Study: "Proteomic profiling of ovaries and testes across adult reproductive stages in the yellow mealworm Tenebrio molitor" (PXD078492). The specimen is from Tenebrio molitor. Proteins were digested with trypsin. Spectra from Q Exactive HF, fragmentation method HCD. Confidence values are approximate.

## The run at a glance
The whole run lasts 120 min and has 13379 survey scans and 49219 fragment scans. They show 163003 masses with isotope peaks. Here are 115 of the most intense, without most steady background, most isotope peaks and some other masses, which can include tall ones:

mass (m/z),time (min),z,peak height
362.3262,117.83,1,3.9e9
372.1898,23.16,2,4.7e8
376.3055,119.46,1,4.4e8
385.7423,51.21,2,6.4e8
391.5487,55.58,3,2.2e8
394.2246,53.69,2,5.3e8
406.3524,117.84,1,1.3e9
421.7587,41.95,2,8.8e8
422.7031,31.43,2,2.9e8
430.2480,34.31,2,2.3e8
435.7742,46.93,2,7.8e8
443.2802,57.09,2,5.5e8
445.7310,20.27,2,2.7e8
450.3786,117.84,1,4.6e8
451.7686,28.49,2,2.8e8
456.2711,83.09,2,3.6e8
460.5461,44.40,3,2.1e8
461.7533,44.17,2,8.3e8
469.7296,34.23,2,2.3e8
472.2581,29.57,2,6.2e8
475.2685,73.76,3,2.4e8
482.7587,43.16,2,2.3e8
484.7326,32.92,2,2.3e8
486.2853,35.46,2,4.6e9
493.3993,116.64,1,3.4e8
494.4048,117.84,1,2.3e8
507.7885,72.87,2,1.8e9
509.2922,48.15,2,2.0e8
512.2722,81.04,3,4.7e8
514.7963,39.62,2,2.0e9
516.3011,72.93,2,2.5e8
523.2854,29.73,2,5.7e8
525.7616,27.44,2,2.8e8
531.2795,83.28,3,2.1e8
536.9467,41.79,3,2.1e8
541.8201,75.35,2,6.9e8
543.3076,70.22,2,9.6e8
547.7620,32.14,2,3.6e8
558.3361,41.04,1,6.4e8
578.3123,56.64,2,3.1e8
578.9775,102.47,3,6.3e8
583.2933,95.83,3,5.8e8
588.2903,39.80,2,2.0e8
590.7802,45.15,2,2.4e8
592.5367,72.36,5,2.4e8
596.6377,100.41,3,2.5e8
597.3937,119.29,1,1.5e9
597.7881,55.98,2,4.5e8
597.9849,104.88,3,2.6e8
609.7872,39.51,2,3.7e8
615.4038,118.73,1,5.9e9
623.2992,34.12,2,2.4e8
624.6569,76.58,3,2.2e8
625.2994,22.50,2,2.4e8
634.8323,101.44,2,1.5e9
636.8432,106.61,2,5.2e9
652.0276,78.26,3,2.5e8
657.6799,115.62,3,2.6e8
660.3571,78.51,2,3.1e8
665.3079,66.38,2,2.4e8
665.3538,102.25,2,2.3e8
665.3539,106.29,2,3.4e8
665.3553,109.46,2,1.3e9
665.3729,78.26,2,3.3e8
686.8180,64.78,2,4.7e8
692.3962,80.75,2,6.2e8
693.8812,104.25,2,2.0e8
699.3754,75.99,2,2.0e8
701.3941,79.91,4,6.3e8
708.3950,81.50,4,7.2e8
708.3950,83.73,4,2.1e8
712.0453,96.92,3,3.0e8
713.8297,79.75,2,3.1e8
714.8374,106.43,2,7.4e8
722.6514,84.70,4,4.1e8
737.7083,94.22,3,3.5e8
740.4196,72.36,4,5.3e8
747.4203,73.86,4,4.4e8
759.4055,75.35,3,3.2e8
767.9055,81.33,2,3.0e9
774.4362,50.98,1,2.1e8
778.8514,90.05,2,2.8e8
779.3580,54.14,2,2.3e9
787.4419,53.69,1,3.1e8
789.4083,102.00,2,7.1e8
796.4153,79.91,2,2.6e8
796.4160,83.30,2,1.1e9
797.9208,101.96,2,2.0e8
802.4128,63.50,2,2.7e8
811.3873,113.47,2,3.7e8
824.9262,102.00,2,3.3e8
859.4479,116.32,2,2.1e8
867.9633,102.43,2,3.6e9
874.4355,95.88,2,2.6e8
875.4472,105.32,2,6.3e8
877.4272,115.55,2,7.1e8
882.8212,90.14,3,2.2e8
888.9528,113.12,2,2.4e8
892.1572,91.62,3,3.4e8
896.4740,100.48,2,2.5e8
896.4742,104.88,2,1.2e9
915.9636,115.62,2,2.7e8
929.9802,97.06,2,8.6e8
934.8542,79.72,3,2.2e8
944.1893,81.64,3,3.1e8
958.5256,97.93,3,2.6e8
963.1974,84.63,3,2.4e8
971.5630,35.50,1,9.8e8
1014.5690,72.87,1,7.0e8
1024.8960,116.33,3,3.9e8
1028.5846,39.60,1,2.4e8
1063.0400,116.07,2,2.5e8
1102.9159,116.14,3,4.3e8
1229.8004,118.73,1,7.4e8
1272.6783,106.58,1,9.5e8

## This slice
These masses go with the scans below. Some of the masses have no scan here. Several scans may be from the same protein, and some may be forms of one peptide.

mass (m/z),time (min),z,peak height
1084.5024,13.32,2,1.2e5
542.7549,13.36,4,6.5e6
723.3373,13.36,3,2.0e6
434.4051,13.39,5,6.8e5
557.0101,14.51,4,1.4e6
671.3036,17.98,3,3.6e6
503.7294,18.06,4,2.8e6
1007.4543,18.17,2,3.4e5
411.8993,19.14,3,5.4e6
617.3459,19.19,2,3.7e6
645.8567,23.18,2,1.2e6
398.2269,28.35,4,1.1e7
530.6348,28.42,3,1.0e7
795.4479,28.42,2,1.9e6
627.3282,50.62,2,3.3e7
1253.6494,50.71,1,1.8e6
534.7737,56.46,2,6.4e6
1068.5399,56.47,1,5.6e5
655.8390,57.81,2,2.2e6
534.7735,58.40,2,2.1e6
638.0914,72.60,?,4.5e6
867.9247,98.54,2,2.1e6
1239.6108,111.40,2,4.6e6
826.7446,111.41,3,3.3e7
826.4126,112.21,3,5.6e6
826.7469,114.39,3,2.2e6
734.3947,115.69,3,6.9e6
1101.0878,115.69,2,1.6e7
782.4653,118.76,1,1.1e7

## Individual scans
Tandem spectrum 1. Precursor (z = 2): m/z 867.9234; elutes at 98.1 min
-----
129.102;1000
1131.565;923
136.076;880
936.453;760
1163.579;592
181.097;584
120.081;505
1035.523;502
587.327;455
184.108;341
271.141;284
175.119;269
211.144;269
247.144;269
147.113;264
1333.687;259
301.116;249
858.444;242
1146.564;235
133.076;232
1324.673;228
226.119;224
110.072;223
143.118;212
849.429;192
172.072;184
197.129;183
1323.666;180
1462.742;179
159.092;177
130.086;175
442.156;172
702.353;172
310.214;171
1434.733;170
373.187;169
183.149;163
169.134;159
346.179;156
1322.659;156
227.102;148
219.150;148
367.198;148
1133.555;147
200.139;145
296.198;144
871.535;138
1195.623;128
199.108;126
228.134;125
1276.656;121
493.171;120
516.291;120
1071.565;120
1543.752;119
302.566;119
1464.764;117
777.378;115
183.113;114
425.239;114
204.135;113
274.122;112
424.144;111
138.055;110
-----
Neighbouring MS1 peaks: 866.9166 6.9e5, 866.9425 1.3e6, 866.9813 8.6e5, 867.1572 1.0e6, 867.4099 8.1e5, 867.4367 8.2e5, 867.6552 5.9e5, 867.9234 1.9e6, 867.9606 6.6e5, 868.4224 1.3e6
Fragment matches: 120.081 = imm F, 172.072 = b2, 175.119 = y1, 228.134 = GLG internal, 301.116 = b3, 442.156 = b5-NH3, 516.291 = y5, 587.327 = y6, 702.353 = y7, 849.429 = y8, 936.453 = y9, 1035.523 = y10, 1146.564 = y11-NH3, 1163.579 = y11, 1276.656 = y12, 1333.687 = y13, 1434.733 = y14
Best hit: NGETGIQVSFDAGLGNR (99%)
Source protein: Apolipophorin (GEV33_014302, A0A8J6LD42)

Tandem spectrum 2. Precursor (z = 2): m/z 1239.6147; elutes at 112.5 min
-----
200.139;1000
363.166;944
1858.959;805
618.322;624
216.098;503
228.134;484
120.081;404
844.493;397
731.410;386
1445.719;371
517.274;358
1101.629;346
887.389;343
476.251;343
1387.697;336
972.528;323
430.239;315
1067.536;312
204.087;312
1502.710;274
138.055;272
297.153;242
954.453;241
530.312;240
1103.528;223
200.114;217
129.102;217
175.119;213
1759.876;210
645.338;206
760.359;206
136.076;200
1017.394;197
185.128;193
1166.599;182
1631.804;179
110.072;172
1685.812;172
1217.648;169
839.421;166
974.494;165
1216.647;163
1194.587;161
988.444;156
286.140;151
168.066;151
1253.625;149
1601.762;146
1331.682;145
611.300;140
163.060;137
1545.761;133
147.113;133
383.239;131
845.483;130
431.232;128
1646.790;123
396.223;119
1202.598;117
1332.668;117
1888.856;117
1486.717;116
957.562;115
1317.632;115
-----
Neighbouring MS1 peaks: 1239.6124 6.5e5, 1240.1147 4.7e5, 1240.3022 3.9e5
Fragment matches: 110.072 = imm H, 120.081 = imm F, 129.102 = y1-H2O, 147.113 = y1, 216.098 = b2, 286.140 = VDA internal, 363.166 = b3, 383.239 = y3, 476.251 = b4, 530.312 = y4, 645.338 = y5, 760.359 = y6, 974.494 = y8, 1103.528 = y9, 1202.598 = y10, 1387.697 = y12, 1486.717 = b14-NH3, 1502.710 = y13, 1601.762 = y14, 1685.812 = y15-NH3, 1759.876 = y16, 1888.856 = y17
Best hit: TNFLLEGTVDANVETIDDFHVK with an M+1 precursor (99%)
Source protein: Apolipophorin (GEV33_014302, A0A8J6LD42)

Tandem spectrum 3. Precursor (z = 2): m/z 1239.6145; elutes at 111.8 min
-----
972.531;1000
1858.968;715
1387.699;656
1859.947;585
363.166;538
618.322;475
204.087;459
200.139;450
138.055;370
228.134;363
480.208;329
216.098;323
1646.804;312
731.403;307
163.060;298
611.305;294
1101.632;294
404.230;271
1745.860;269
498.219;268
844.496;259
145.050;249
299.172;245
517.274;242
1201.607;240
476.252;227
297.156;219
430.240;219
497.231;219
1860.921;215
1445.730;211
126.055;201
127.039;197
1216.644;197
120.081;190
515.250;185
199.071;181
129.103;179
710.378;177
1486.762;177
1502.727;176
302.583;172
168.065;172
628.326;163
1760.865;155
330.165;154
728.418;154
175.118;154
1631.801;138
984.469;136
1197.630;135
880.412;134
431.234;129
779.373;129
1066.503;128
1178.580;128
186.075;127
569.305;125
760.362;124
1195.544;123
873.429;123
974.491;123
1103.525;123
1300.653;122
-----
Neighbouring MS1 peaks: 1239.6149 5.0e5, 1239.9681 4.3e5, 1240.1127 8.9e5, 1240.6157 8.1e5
Fragment matches: 120.081 = imm F, 129.103 = y1-H2O, 199.071 = b2-NH3, 216.098 = b2, 363.166 = b3, 476.252 = b4, 760.362 = y6, 880.412 = y16++, 974.491 = y8, 1103.525 = y9, 1387.699 = y12, 1502.727 = y13
Best hit: TNFLLEGTVDANVETIDDFHVK with an M+1 precursor (90%)
Source protein: Apolipophorin (GEV33_014302, A0A8J6LD42)

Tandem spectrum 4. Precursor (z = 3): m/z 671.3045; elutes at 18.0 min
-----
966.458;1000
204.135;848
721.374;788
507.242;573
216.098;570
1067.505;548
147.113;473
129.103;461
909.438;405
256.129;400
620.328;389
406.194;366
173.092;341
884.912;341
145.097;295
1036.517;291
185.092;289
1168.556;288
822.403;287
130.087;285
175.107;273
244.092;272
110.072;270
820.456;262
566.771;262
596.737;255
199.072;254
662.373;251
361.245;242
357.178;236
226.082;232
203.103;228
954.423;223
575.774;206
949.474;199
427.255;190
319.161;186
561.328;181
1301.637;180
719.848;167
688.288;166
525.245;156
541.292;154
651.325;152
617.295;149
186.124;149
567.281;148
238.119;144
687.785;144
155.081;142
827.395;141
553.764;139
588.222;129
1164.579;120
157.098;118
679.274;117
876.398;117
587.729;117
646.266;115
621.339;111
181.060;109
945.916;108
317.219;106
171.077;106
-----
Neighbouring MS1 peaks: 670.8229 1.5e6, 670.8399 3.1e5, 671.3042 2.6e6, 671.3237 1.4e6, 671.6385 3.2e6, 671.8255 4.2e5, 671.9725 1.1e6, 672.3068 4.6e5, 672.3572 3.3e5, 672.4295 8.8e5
Fragment matches: 110.072 = imm H, 129.103 = y1-H2O, 130.087 = y1-NH3, 147.113 = y1, 186.124 = y2-H2O, 204.135 = y2, 216.098 = a2, 226.082 = b2-H2O, 244.092 = b2, 319.161 = y3, 406.194 = y4, 507.242 = y5, 587.729 = b10-H2O++, 588.222 = b10-NH3++, 596.737 = b10++, 620.328 = y6, 646.266 = b11++, 651.325 = y12++, 687.785 = b12-H2O++, 688.288 = b12-NH3++, 719.848 = y13++, 721.374 = y7, 827.395 = y15++, 876.398 = y16-NH3++, 884.912 = y16++, 949.474 = y9, 1036.517 = y10, 1164.579 = y11, 1301.637 = y12
Best hit: NEDNTHHQSEVTLTSDGK (99%)
Source protein: Apolipophorin (GEV33_014302, A0A8J6LD42)

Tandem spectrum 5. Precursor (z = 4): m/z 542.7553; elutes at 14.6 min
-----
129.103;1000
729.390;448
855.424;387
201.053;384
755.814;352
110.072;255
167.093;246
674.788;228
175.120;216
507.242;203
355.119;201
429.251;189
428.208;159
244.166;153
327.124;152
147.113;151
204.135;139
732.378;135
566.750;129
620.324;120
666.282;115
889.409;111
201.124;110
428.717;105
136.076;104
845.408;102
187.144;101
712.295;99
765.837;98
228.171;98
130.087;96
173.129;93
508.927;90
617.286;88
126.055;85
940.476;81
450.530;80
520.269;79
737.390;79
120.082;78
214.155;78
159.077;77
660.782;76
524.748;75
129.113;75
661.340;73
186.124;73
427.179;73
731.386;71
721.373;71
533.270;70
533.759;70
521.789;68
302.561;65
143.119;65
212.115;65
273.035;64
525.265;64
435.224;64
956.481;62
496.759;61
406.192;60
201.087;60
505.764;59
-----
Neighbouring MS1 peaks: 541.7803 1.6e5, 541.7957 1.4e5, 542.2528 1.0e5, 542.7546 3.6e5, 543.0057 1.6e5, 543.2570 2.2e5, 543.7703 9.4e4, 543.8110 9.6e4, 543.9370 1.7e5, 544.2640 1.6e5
Compared with scan 4, this peptide measures about 156.10 Da heavier. Recurring here: scan 4's y1, y2, y4, y5, y6 and y7. Shifted by that mass, divided by the ion's charge: scan 4's b10++ to 674.788 (b11++ here).
Fragment matches: 110.072 = imm H, 129.103 = y1-H2O, 129.113 = a1, 130.087 = y1-NH3, 147.113 = y1, 186.124 = y2-H2O, 204.135 = y2, 406.192 = y4, 507.242 = y5, 566.750 = b9++, 617.286 = b16+++, 620.324 = y6, 674.788 = b11++, 712.295 = b6-H2O, 721.373 = y7, 765.837 = b13-H2O++
Best hit: RNEDNTHHQSEVTLTSDGK (99%)
Source protein: Apolipophorin (GEV33_014302, A0A8J6LD42)

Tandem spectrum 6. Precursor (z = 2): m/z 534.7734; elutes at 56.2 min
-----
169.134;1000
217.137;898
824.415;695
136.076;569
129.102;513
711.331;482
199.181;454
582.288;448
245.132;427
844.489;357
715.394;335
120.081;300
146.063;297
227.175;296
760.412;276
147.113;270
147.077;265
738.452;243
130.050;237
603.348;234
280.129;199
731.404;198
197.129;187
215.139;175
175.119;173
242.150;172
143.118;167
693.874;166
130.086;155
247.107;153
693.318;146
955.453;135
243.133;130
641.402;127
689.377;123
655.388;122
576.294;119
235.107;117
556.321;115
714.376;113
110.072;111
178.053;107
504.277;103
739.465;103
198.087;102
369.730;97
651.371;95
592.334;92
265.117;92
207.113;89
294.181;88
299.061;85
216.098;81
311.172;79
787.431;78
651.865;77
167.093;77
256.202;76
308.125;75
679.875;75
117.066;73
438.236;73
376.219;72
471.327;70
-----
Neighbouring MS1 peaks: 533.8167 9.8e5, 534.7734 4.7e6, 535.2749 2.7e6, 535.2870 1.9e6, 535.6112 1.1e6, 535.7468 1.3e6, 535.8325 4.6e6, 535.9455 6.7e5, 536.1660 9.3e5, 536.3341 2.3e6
Fragment matches: 120.081 = imm F, 129.102 = y1-H2O, 130.086 = y1-NH3, 147.113 = y1, 217.137 = a2, 245.132 = b2, 294.181 = y2, 438.236 = y4, 582.288 = y6, 693.318 = y7-H2O, 711.331 = y7, 824.415 = y8, 955.453 = y9
Best hit: LMIEGSGSFK (99%)
Source protein: Apolipophorin (GEV33_014302, A0A8J6LD42)

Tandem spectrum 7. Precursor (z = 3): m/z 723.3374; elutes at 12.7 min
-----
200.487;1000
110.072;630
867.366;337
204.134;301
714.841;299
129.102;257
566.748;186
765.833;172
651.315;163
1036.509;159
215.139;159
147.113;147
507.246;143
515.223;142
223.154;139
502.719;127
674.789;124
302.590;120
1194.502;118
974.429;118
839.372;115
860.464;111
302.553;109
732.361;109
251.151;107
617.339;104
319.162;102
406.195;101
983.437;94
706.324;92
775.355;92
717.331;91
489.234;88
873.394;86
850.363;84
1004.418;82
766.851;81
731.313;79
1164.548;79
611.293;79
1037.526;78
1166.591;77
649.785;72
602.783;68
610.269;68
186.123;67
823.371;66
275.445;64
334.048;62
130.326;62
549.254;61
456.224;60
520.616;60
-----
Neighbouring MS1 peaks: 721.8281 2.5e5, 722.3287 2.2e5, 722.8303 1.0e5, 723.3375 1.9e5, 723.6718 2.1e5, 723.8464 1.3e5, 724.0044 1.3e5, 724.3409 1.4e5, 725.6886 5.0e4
Same neutral mass as scan 5, in a different charge state, but 2 min earlier. The peaks in common include that scan's b9++, b11++, y1, y2, y4 and y5.
Fragment matches: 110.072 = imm H, 129.102 = y1-H2O, 147.113 = y1, 186.123 = y2-H2O, 204.134 = y2, 215.139 = TL internal, 319.162 = y3, 406.195 = y4, 489.234 = y5-H2O, 502.719 = b8++, 507.246 = y5, 515.223 = b4, 566.748 = b9++, 610.269 = b10++, 651.315 = y12++, 674.789 = b11++, 717.331 = precursor-H2O+++, 765.833 = b13-H2O++, 839.372 = a7, 867.366 = b7, 873.394 = b15-NH3++, 974.429 = b17-NH3++, 1004.418 = b8, 1036.509 = y10
Best hit: RNEDNTHHQSEVTLTSDGK (99%)
Source protein: Apolipophorin (GEV33_014302, A0A8J6LD42)

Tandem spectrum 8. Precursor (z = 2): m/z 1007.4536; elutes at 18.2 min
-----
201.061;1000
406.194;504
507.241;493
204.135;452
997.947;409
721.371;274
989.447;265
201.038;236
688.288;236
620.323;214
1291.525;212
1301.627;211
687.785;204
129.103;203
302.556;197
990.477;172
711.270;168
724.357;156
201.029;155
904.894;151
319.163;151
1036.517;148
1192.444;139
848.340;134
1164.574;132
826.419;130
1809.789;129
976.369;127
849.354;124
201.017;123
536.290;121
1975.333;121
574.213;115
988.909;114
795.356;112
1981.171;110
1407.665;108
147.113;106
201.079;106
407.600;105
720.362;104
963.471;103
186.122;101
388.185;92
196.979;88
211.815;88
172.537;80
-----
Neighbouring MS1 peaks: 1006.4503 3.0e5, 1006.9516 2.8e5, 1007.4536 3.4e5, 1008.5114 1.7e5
Fragment matches: 129.103 = y1-H2O, 147.113 = y1, 186.122 = y2-H2O, 204.135 = y2, 319.163 = y3, 388.185 = y4-H2O, 406.194 = y4, 507.241 = y5, 574.213 = b5, 620.323 = y6, 687.785 = b12-H2O++, 688.288 = b12-NH3++, 711.270 = b6, 721.371 = y7, 795.356 = b14-NH3++, 848.340 = b7, 904.894 = b16++, 976.369 = b8, 997.947 = precursor-NH3++, 1036.517 = y10, 1164.574 = y11, 1192.444 = b10, 1291.525 = b11, 1301.627 = y12
Best hit: NEDNTHHQSEVTLTSDGK with an M+2 precursor (99%)
Source protein: Apolipophorin (GEV33_014302, A0A8J6LD42)

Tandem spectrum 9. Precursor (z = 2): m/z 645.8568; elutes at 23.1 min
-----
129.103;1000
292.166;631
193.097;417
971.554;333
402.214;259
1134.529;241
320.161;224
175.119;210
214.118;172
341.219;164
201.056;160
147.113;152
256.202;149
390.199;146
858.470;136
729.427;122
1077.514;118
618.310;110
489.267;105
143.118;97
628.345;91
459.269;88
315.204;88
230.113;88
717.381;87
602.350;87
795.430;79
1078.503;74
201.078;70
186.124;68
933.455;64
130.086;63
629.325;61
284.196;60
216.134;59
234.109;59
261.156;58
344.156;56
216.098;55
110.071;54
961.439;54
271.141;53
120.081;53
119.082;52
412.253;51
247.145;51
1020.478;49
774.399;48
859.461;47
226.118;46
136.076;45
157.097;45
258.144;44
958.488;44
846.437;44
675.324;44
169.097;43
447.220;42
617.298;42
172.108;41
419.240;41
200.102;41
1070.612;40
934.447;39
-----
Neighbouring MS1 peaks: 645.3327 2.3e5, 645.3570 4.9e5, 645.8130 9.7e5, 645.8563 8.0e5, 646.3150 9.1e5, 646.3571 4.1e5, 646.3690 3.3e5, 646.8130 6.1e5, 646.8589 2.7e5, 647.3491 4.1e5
Fragment matches: 129.103 = y1-H2O, 130.086 = y1-NH3, 136.076 = imm Y, 147.113 = y1, 193.097 = a1, 292.166 = a2, 315.204 = y3, 320.161 = b2, 729.427 = y7, 858.470 = y8, 971.554 = y9, 1070.612 = y10
Best hit: [+57.0215]-YVIEAQSKPAK (75%) / something else (25%)
Source protein: Apolipophorin (GEV33_014302, A0A8J6LD42), if the peptide is right

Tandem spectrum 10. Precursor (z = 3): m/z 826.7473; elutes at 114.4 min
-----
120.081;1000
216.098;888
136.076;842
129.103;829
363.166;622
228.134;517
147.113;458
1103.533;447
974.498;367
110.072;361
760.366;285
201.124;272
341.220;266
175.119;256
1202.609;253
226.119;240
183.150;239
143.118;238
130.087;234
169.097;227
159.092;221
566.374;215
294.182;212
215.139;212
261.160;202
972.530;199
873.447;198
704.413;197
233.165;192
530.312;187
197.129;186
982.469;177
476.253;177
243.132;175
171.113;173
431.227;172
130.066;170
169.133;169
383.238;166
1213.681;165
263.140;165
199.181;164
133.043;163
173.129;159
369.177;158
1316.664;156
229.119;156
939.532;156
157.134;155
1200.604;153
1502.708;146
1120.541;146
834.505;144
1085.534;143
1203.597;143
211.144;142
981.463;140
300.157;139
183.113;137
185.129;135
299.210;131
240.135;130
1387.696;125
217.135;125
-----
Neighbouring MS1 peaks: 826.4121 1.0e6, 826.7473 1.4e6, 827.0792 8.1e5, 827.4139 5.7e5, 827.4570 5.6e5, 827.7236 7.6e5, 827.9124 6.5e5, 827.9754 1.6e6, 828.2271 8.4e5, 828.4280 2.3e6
Fragment matches: 110.072 = imm H, 120.081 = imm F, 129.103 = y1-H2O, 130.087 = y1-NH3, 147.113 = y1, 216.098 = b2, 300.157 = LEG internal, 363.166 = b3, 383.238 = y3, 476.253 = b4, 530.312 = y4, 760.366 = y6, 873.447 = y7, 974.498 = y8, 1085.534 = y9-H2O, 1103.533 = y9, 1202.609 = y10, 1316.664 = y11, 1387.696 = y12, 1502.708 = y13
Best hit: TNFLLEGTVDANVETIDDFHVK with an M+1 precursor (99%)
Source protein: Apolipophorin (GEV33_014302, A0A8J6LD42)

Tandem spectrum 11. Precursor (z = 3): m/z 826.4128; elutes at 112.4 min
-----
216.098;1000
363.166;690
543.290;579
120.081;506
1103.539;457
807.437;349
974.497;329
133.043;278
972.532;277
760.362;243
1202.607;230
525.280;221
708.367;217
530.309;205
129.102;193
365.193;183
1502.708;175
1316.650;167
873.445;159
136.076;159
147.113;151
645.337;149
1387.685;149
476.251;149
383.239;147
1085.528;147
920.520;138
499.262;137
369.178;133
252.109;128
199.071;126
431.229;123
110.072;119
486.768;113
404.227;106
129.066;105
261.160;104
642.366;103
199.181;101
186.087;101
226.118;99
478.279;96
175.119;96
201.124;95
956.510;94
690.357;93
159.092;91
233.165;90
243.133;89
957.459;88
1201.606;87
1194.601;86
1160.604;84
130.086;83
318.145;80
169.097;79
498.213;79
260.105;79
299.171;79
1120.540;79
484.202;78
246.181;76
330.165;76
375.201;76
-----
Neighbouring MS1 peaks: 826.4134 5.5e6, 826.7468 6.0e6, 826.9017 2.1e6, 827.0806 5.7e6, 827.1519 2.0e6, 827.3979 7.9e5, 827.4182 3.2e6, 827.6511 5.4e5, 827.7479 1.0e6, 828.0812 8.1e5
Fragment matches: 110.072 = imm H, 120.081 = imm F, 129.102 = y1-H2O, 130.086 = y1-NH3, 147.113 = y1, 186.087 = AN internal, 199.071 = b2-NH3, 201.124 = TV internal, 216.098 = b2, 233.165 = FL-CO internal, 243.133 = LE internal, 246.181 = y2, 261.160 = FL internal, 330.165 = VET internal, 363.166 = b3, 375.201 = NFL internal, 383.239 = y3, 476.251 = b4, 530.309 = y4, 645.337 = y5, 760.362 = y6, 873.445 = y7, 957.459 = y8-NH3, 974.497 = y8, 1085.528 = y9-H2O, 1103.539 = y9, 1202.607 = y10, 1316.650 = y11, 1387.685 = y12, 1502.708 = y13
Best hit: TNFLLEGTVDANVETIDDFHVK (99%)
Source protein: Apolipophorin (GEV33_014302, A0A8J6LD42)

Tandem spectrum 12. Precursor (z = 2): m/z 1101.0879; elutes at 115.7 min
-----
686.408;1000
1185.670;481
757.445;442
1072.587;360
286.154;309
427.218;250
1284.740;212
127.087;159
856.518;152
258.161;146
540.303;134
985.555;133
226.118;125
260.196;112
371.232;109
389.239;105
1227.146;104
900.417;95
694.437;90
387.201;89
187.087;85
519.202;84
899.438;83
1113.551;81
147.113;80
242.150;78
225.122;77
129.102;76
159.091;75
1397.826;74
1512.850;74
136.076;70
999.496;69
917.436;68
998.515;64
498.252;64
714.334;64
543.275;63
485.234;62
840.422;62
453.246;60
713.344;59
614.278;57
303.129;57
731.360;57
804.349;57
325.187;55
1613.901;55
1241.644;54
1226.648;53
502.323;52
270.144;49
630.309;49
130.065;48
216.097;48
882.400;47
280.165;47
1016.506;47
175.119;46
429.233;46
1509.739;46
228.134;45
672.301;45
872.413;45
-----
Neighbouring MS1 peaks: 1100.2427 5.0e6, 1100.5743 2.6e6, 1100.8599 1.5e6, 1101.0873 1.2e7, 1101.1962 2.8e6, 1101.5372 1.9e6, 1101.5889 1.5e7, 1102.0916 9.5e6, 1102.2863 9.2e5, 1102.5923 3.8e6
Fragment matches: 129.102 = y1-H2O, 147.113 = y1, 159.091 = imm W, 216.097 = NT internal, 258.161 = a2, 260.196 = y2, 286.154 = b2, 303.129 = TSN internal, 371.232 = y3-H2O, 387.201 = b3, 389.239 = y3, 427.218 = PSIE internal, 429.233 = TDLV internal, 502.323 = y4, 540.303 = PSIEI internal, 672.301 = b6-NH3, 686.408 = y6, 757.445 = y7, 804.349 = b7, 856.518 = y8, 900.417 = b8-NH3, 917.436 = b8, 985.555 = y9, 1016.506 = b9, 1072.587 = y10, 1185.670 = y11, 1284.740 = y12, 1397.826 = y13, 1512.850 = y14, 1613.901 = y15
Best hit: VWTSNTDLVLSEVAPSIEIK (99%)
Source protein: Apolipophorin (GEV33_014302, A0A8J6LD42)

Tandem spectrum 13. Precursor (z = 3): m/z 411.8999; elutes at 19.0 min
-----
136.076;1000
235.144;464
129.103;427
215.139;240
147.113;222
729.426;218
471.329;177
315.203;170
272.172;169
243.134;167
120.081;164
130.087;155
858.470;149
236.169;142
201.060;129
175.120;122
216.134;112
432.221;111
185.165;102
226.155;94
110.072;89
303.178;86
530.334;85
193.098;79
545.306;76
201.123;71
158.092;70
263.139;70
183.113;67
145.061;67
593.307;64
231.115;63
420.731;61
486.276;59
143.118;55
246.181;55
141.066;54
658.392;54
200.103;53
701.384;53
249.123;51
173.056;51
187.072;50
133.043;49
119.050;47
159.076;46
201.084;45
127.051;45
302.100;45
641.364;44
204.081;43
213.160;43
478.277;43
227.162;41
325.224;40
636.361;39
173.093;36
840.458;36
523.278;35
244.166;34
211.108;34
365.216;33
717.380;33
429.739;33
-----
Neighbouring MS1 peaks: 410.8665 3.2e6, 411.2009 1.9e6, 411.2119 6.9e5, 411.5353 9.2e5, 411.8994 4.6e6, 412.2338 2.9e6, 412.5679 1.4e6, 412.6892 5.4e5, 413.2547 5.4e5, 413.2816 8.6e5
Fragment matches: 129.103 = y1-H2O, 130.087 = y1-NH3, 136.076 = imm Y, 147.113 = y1, 185.165 = VI-CO internal, 200.103 = AQ internal, 201.123 = y2-NH3, 213.160 = VI internal, 215.139 = IE-CO internal, 216.134 = SK internal, 226.155 = KP internal, 235.144 = a2, 243.134 = IE internal, 263.139 = b2, 315.203 = y3, 365.216 = y7++, 420.731 = y8-H2O++, 429.739 = y8++, 486.276 = y9++, 530.334 = y5, 641.364 = y6-NH3, 658.392 = y6, 729.426 = y7, 840.458 = y8-H2O, 858.470 = y8
Best hit: YVIEAQSKPAK (99%)
Source protein: Apolipophorin (GEV33_014302, A0A8J6LD42)

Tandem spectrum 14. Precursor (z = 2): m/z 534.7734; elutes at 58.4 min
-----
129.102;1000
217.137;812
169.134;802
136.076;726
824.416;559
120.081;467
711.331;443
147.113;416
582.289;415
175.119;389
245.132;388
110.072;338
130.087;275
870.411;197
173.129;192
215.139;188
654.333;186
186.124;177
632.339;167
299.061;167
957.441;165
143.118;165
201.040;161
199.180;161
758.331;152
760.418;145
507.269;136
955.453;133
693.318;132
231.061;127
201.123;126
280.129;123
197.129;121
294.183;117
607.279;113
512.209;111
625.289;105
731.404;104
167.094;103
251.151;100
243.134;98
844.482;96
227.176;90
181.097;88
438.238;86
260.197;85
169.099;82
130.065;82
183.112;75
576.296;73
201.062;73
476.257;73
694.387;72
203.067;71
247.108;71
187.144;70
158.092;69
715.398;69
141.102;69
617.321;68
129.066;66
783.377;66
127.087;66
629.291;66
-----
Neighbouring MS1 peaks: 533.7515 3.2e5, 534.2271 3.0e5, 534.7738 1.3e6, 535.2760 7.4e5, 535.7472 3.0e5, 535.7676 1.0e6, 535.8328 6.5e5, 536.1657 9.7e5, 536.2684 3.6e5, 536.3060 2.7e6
Same precursor as scan 6, but 2 min later. Shared peaks include scan 6's b2, y1, y2, y4, y6, y7, y8 and y9.
Fragment matches: 120.081 = imm F, 129.102 = y1-H2O, 130.087 = y1-NH3, 147.113 = y1, 217.137 = a2, 245.132 = b2, 294.183 = y2, 438.238 = y4, 582.289 = y6, 693.318 = y7-H2O, 711.331 = y7, 824.416 = y8, 955.453 = y9
Best hit: LMIEGSGSFK (99%)
Source protein: Apolipophorin (GEV33_014302, A0A8J6LD42)

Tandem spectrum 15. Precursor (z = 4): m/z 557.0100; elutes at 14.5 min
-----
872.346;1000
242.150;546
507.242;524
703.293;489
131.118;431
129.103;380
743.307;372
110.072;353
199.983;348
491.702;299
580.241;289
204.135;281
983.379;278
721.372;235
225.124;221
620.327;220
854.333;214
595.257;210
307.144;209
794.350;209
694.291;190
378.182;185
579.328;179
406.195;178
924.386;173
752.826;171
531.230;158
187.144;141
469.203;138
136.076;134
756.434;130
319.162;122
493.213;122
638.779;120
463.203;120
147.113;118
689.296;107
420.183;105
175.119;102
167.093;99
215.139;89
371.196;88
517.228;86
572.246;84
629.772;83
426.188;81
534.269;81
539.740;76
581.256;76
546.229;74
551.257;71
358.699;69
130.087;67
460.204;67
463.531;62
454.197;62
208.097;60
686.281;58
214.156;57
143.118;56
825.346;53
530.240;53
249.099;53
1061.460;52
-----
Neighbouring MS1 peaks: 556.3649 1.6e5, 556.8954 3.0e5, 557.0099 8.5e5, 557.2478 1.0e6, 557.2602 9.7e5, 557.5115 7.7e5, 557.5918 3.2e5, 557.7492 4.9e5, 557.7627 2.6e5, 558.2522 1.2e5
Fragment matches: 110.072 = imm H, 129.103 = y1-H2O, 130.087 = y1-NH3, 147.113 = y1, 204.135 = y2, 319.162 = y3, 406.195 = y4, 426.188 = b10+++, 469.203 = b11+++, 507.242 = y5, 531.230 = b8++, 572.246 = b4, 595.257 = b9++, 620.327 = y6, 629.772 = b10-H2O++, 638.779 = b10++, 686.281 = b5, 694.291 = b11-H2O++, 703.293 = b11++, 721.372 = y7, 752.826 = b12++, 794.350 = b13-H2O++, 924.386 = b7, 1061.460 = b8
Best hit: [+57.0215]-RNEDNTHHQSEVTLTSDGK (35%) / RNE[+57.0215]DNTHHQSEVTLTSDGK (15%) / RNED[+57.0215]NTHHQSEVTLTSDGK (15%) / something else (35%)
Same sequence; the site is what is uncertain.
Source protein: Apolipophorin (GEV33_014302, A0A8J6LD42), if the peptide is right

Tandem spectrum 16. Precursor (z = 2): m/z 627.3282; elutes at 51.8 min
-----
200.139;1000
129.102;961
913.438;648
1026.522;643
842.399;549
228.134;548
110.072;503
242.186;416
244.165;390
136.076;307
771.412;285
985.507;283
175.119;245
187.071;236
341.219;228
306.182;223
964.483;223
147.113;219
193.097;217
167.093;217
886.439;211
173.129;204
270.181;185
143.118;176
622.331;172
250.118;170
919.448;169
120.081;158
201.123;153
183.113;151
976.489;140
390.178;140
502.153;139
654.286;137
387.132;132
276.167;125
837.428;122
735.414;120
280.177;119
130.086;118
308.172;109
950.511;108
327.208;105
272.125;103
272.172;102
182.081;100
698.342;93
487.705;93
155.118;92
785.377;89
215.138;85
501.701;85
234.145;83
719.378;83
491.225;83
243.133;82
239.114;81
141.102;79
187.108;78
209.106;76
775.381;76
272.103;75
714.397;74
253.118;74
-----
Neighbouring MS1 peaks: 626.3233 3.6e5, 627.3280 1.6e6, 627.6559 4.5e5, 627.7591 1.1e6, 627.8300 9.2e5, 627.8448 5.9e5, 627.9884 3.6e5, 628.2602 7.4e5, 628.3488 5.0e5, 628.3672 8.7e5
Fragment matches: 136.076 = imm Y, 175.119 = y1, 200.139 = a2, 228.134 = b2, 341.219 = b3, 698.342 = y6, 785.377 = y7, 842.399 = y8, 913.438 = y9, 1026.522 = y10
Best hit: NILAGSTSYTAR (99%)
Source protein: Apolipophorin (GEV33_014302, A0A8J6LD42)

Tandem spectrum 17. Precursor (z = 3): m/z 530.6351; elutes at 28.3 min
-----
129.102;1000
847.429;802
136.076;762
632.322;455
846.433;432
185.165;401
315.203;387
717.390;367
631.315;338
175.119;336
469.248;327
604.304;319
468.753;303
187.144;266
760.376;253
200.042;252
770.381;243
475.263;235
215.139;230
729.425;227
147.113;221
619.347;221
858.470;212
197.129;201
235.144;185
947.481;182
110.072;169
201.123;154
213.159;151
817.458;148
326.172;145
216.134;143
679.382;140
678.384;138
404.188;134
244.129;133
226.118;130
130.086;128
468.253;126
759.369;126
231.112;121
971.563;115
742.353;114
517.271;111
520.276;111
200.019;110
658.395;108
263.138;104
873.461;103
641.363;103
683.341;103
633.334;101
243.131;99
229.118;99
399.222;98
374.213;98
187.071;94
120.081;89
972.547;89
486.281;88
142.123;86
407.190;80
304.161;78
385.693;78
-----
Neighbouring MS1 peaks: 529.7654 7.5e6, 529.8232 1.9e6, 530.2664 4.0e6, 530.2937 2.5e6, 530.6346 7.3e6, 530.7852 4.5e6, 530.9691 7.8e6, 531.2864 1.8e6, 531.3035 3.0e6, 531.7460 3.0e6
Compared with scan 13, this peptide measures about 356.21 Da heavier. The peaks in common include that scan's y1, y3, y6, y7, y8 and y9++. Shifted by that mass: that scan's b2 to 619.347 (b5 here).
Fragment matches: 129.102 = y1-H2O, 130.086 = y1-NH3, 136.076 = imm Y, 147.113 = y1, 201.123 = a2, 229.118 = b2, 315.203 = y3, 407.190 = DKY internal, 486.281 = y9++, 520.276 = b4, 619.347 = b5, 641.363 = y6-NH3, 658.395 = y6, 729.425 = y7, 858.470 = y8, 971.563 = y9
Best hit: IDKYVIEAQSKPAK (99%)
Source protein: Apolipophorin (GEV33_014302, A0A8J6LD42)

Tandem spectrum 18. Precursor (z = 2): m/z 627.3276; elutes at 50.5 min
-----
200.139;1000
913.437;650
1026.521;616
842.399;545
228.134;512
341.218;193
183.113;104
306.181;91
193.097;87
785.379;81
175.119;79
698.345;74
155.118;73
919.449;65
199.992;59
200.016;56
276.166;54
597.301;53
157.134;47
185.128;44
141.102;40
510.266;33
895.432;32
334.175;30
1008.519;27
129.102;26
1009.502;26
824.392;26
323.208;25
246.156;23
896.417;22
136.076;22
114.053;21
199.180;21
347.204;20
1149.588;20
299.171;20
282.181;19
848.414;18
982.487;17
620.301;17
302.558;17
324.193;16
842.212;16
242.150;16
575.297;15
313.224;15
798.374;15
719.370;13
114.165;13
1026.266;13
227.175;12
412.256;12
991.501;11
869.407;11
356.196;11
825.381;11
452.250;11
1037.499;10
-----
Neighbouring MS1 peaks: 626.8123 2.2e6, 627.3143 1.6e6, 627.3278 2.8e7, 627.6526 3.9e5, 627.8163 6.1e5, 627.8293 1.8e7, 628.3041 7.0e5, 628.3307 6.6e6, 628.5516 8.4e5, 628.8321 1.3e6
The same precursor as scan 16. The peaks in common include that scan's b2, b3, y1, y6, y7, y8, y9 and y10.
Fragment matches: 136.076 = imm Y, 157.134 = LA-CO internal, 175.119 = y1, 185.128 = LA internal, 199.180 = IL-CO internal, 200.139 = a2, 227.175 = IL internal, 228.134 = b2, 242.150 = LAG internal, 246.156 = y2, 313.224 = a3, 323.208 = b3-H2O, 324.193 = b3-NH3, 341.218 = b3, 347.204 = y3, 412.256 = b4, 452.250 = b5-NH3, 510.266 = y4, 597.301 = y5, 698.345 = y6, 785.379 = y7, 824.392 = y8-H2O, 825.381 = y8-NH3, 842.399 = y8, 895.432 = y9-H2O, 896.417 = y9-NH3, 913.437 = y9, 1009.502 = y10-NH3, 1026.521 = y10
Best hit: NILAGSTSYTAR (99%)
Source protein: Apolipophorin (GEV33_014302, A0A8J6LD42)

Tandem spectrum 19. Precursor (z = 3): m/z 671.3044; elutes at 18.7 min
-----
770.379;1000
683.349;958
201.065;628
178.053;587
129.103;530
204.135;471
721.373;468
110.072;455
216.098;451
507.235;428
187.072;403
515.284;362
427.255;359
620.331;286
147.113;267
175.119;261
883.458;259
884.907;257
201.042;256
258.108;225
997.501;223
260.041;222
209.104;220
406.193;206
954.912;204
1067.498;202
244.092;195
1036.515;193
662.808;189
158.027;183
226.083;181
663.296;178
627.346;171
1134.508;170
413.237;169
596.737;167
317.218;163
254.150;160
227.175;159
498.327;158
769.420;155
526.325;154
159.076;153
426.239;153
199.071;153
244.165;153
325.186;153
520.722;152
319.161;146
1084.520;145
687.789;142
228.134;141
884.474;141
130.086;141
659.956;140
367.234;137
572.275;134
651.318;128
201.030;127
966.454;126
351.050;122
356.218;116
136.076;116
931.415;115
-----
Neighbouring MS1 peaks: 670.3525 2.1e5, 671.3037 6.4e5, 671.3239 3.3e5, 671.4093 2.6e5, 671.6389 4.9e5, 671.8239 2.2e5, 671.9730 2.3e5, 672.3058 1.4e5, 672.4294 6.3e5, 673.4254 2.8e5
The same precursor as scan 4. The peaks in common include that scan's y2, y3, y4, y6, y7, y10, y12++ and y16++.
Fragment matches: 110.072 = imm H, 129.103 = y1-H2O, 130.086 = y1-NH3, 147.113 = y1, 204.135 = y2, 216.098 = a2, 226.083 = b2-H2O, 244.092 = b2, 319.161 = y3, 406.193 = y4, 596.737 = b10++, 620.331 = y6, 651.318 = y12++, 687.789 = b12-H2O++, 721.373 = y7, 770.379 = y14++, 884.907 = y16++, 1036.515 = y10
Best hit: NEDNTHHQSEVTLTSDGK (99%)
Source protein: Apolipophorin (GEV33_014302, A0A8J6LD42)

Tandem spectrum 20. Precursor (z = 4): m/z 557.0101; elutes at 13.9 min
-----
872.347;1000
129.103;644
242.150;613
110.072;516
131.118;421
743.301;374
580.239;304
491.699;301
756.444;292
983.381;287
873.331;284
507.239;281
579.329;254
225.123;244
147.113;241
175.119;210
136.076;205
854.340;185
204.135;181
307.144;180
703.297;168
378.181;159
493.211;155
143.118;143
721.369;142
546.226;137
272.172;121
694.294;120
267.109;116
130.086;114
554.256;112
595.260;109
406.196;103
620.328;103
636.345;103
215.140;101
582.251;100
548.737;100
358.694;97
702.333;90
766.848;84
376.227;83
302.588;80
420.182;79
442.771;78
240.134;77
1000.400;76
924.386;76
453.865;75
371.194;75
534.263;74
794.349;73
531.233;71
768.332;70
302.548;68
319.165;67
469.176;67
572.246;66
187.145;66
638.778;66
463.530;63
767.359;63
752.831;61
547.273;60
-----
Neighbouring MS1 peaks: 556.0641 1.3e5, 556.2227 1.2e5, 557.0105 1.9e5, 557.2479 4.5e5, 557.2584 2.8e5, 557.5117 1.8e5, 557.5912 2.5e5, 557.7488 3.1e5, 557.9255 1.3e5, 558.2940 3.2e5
Fragment matches: 110.072 = imm H, 129.103 = y1-H2O, 130.086 = y1-NH3, 147.113 = y1, 204.135 = y2, 319.165 = y3, 406.196 = y4, 507.239 = y5, 531.233 = b8++, 572.246 = b4, 595.260 = b9++, 620.328 = y6, 638.778 = b10++, 694.294 = b11-H2O++, 703.297 = b11++, 721.369 = y7, 752.831 = b12++, 794.349 = b13-H2O++, 924.386 = b7
Best hit: [+57.0215]-RNEDNTHHQSEVTLTSDGK (35%) / RNE[+57.0215]DNTHHQSEVTLTSDGK (15%) / RNED[+57.0215]NTHHQSEVTLTSDGK (15%) / something else (35%)
Same sequence; the site is what is uncertain.
Source protein: Apolipophorin (GEV33_014302, A0A8J6LD42), if the peptide is right

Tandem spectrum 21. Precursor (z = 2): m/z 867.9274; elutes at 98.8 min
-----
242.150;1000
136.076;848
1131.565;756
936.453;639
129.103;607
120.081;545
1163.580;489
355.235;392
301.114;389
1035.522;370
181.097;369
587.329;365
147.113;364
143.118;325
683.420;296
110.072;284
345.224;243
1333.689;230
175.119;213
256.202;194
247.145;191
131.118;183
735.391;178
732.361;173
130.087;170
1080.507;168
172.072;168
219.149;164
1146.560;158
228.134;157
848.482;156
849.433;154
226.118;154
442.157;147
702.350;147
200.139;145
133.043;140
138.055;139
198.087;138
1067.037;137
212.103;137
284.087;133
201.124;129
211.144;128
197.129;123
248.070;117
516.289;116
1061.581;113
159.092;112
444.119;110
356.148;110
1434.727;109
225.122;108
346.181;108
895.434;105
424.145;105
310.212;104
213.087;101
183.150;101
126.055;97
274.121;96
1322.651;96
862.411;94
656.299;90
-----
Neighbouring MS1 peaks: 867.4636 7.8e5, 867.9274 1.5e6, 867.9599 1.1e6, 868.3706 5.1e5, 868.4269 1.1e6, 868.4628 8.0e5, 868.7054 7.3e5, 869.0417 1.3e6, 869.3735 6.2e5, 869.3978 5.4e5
The same precursor as scan 1. Recurring here: that scan's y5, y6, y7, y9, y10, y11, y13 and y14.
Fragment matches: 120.081 = imm F, 172.072 = b2, 175.119 = y1, 228.134 = GLG internal, 242.150 = AGL internal, 284.087 = b3-NH3, 301.114 = b3, 346.181 = y3, 442.157 = b5-NH3, 516.289 = y5, 587.329 = y6, 702.350 = y7, 936.453 = y9, 1035.522 = y10, 1146.560 = y11-NH3, 1163.580 = y11, 1333.689 = y13, 1434.727 = y14
Best hit: NGETGIQVSFDAGLGNR (99%)
Source protein: Apolipophorin (GEV33_014302, A0A8J6LD42)

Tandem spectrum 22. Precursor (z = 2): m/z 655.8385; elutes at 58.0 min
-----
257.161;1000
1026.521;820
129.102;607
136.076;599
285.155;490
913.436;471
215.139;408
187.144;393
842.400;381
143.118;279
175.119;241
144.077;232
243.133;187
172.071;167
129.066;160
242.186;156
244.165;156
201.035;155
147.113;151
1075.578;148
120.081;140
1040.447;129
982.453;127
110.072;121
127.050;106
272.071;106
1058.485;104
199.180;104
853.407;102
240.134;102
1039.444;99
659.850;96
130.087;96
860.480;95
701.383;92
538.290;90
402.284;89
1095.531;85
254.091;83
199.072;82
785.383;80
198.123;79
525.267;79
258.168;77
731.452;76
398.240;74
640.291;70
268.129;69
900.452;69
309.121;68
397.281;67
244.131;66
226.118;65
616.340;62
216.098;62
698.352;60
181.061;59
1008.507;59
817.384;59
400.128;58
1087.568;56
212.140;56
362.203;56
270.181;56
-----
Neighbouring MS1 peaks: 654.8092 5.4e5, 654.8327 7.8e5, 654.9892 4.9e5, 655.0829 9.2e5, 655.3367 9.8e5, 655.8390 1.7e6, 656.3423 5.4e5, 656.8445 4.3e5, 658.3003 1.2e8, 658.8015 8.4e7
Relative to scan 16, the neutral mass is about 57.02 Da heavier. The peaks in common include that scan's y1, y6, y7, y8, y9 and y10. Shifted by that mass: scan 16's b2 to 285.155, b3 to 398.240.
Fragment matches: 129.066 = AG internal, 136.076 = imm Y, 144.077 = a1, 172.071 = b1, 175.119 = y1, 216.098 = AGS internal, 257.161 = a2, 268.129 = b2-NH3, 285.155 = b2, 398.240 = b3, 698.352 = y6, 785.383 = y7, 842.400 = y8, 913.436 = y9, 1008.507 = y10-H2O, 1026.521 = y10
Best hit: [+57.0215]-NILAGSTSYTAR (80%) / something else (20%)
Source protein: Apolipophorin (GEV33_014302, A0A8J6LD42), if the peptide is right

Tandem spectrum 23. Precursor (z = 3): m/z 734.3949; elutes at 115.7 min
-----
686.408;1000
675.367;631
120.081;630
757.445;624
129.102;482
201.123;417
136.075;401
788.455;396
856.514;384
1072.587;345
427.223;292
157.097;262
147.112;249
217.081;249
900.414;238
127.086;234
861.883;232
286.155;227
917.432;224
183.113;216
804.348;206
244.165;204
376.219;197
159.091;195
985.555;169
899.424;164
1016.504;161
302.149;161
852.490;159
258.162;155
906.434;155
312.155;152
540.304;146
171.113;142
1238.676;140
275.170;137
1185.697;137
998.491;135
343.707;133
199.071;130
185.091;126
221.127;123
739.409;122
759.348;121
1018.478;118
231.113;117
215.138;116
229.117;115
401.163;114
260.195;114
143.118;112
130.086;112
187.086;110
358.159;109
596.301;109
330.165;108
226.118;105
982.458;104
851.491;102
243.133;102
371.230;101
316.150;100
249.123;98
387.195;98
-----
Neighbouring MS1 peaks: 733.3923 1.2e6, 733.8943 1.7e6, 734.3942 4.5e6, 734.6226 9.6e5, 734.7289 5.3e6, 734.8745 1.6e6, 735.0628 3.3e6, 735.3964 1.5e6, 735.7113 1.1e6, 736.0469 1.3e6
Same neutral mass as scan 12, at another charge and at about the same time. The peaks in common include that scan's b9, y1, y2, y6, y7, y8, y9 and y10.
Fragment matches: 129.102 = y1-H2O, 130.086 = y1-NH3, 147.112 = y1, 159.091 = imm W, 258.162 = a2, 260.195 = y2, 286.155 = b2, 312.155 = TDL-H2O internal, 316.150 = SEV internal, 330.165 = TDL internal, 343.707 = y6++, 371.230 = y3-H2O, 540.304 = PSIEI internal, 686.408 = y6, 757.445 = y7, 804.348 = b7, 856.514 = y8, 899.424 = b8-H2O, 900.414 = b8-NH3, 917.432 = b8, 985.555 = y9, 998.491 = b9-H2O, 1016.504 = b9, 1072.587 = y10
Best hit: VWTSNTDLVLSEVAPSIEIK (99%)
Source protein: Apolipophorin (GEV33_014302, A0A8J6LD42)

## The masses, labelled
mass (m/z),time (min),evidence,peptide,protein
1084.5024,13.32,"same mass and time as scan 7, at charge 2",RNEDNTHHQSEVTLTSDGK,Apolipophorin (A0A8J6LD42)
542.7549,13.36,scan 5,RNEDNTHHQSEVTLTSDGK,Apolipophorin (A0A8J6LD42)
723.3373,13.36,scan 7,RNEDNTHHQSEVTLTSDGK,Apolipophorin (A0A8J6LD42)
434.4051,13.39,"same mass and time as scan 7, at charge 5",RNEDNTHHQSEVTLTSDGK,Apolipophorin (A0A8J6LD42)
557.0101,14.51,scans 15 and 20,[+57.0215]-RNEDNTHHQSEVTLTSDGK (only a guess),"Apolipophorin (A0A8J6LD42), if the peptide is right"
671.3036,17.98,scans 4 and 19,NEDNTHHQSEVTLTSDGK,Apolipophorin (A0A8J6LD42)
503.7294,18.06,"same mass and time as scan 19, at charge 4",NEDNTHHQSEVTLTSDGK,Apolipophorin (A0A8J6LD42)
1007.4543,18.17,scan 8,NEDNTHHQSEVTLTSDGK with an M+2 precursor,Apolipophorin (A0A8J6LD42)
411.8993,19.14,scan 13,YVIEAQSKPAK,Apolipophorin (A0A8J6LD42)
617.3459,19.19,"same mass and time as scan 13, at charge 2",YVIEAQSKPAK,Apolipophorin (A0A8J6LD42)
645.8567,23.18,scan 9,[+57.0215]-YVIEAQSKPAK (uncertain),"Apolipophorin (A0A8J6LD42), if the peptide is right"
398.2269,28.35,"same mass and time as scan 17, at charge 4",IDKYVIEAQSKPAK,Apolipophorin (A0A8J6LD42)
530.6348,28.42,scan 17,IDKYVIEAQSKPAK,Apolipophorin (A0A8J6LD42)
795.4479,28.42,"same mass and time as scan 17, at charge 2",IDKYVIEAQSKPAK,Apolipophorin (A0A8J6LD42)
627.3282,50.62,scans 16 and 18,NILAGSTSYTAR,Apolipophorin (A0A8J6LD42)
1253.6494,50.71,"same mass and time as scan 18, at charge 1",NILAGSTSYTAR,Apolipophorin (A0A8J6LD42)
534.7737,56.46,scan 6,LMIEGSGSFK,Apolipophorin (A0A8J6LD42)
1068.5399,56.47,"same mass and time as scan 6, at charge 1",LMIEGSGSFK,Apolipophorin (A0A8J6LD42)
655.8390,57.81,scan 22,[+57.0215]-NILAGSTSYTAR (uncertain),"Apolipophorin (A0A8J6LD42), if the peptide is right"
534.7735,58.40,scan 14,LMIEGSGSFK,Apolipophorin (A0A8J6LD42)
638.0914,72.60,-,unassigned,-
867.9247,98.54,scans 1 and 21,NGETGIQVSFDAGLGNR,Apolipophorin (A0A8J6LD42)
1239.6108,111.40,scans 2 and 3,TNFLLEGTVDANVETIDDFHVK with an M+1 precursor,Apolipophorin (A0A8J6LD42)
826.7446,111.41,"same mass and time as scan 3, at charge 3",TNFLLEGTVDANVETIDDFHVK with an M+1 precursor,Apolipophorin (A0A8J6LD42)
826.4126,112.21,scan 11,TNFLLEGTVDANVETIDDFHVK,Apolipophorin (A0A8J6LD42)
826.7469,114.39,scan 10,TNFLLEGTVDANVETIDDFHVK with an M+1 precursor,Apolipophorin (A0A8J6LD42)
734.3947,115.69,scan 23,VWTSNTDLVLSEVAPSIEIK,Apolipophorin (A0A8J6LD42)
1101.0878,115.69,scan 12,VWTSNTDLVLSEVAPSIEIK,Apolipophorin (A0A8J6LD42)
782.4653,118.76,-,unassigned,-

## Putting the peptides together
- Scans 1, 2, 3, 4, 5, 6, 7, 8, 10, 11, 12, 13, 14, 16, 17, 18, 19, 21 and 23: 9 peptides of Apolipophorin (GEV33_014302, A0A8J6LD42). These scans cover residues 1830-1868, 1902-1923, 1933-1946, 1961-1972, 1978-1987 and 2009-2025 of its 3355 residues. Scans 9, 15, 20 and 22 may belong here too.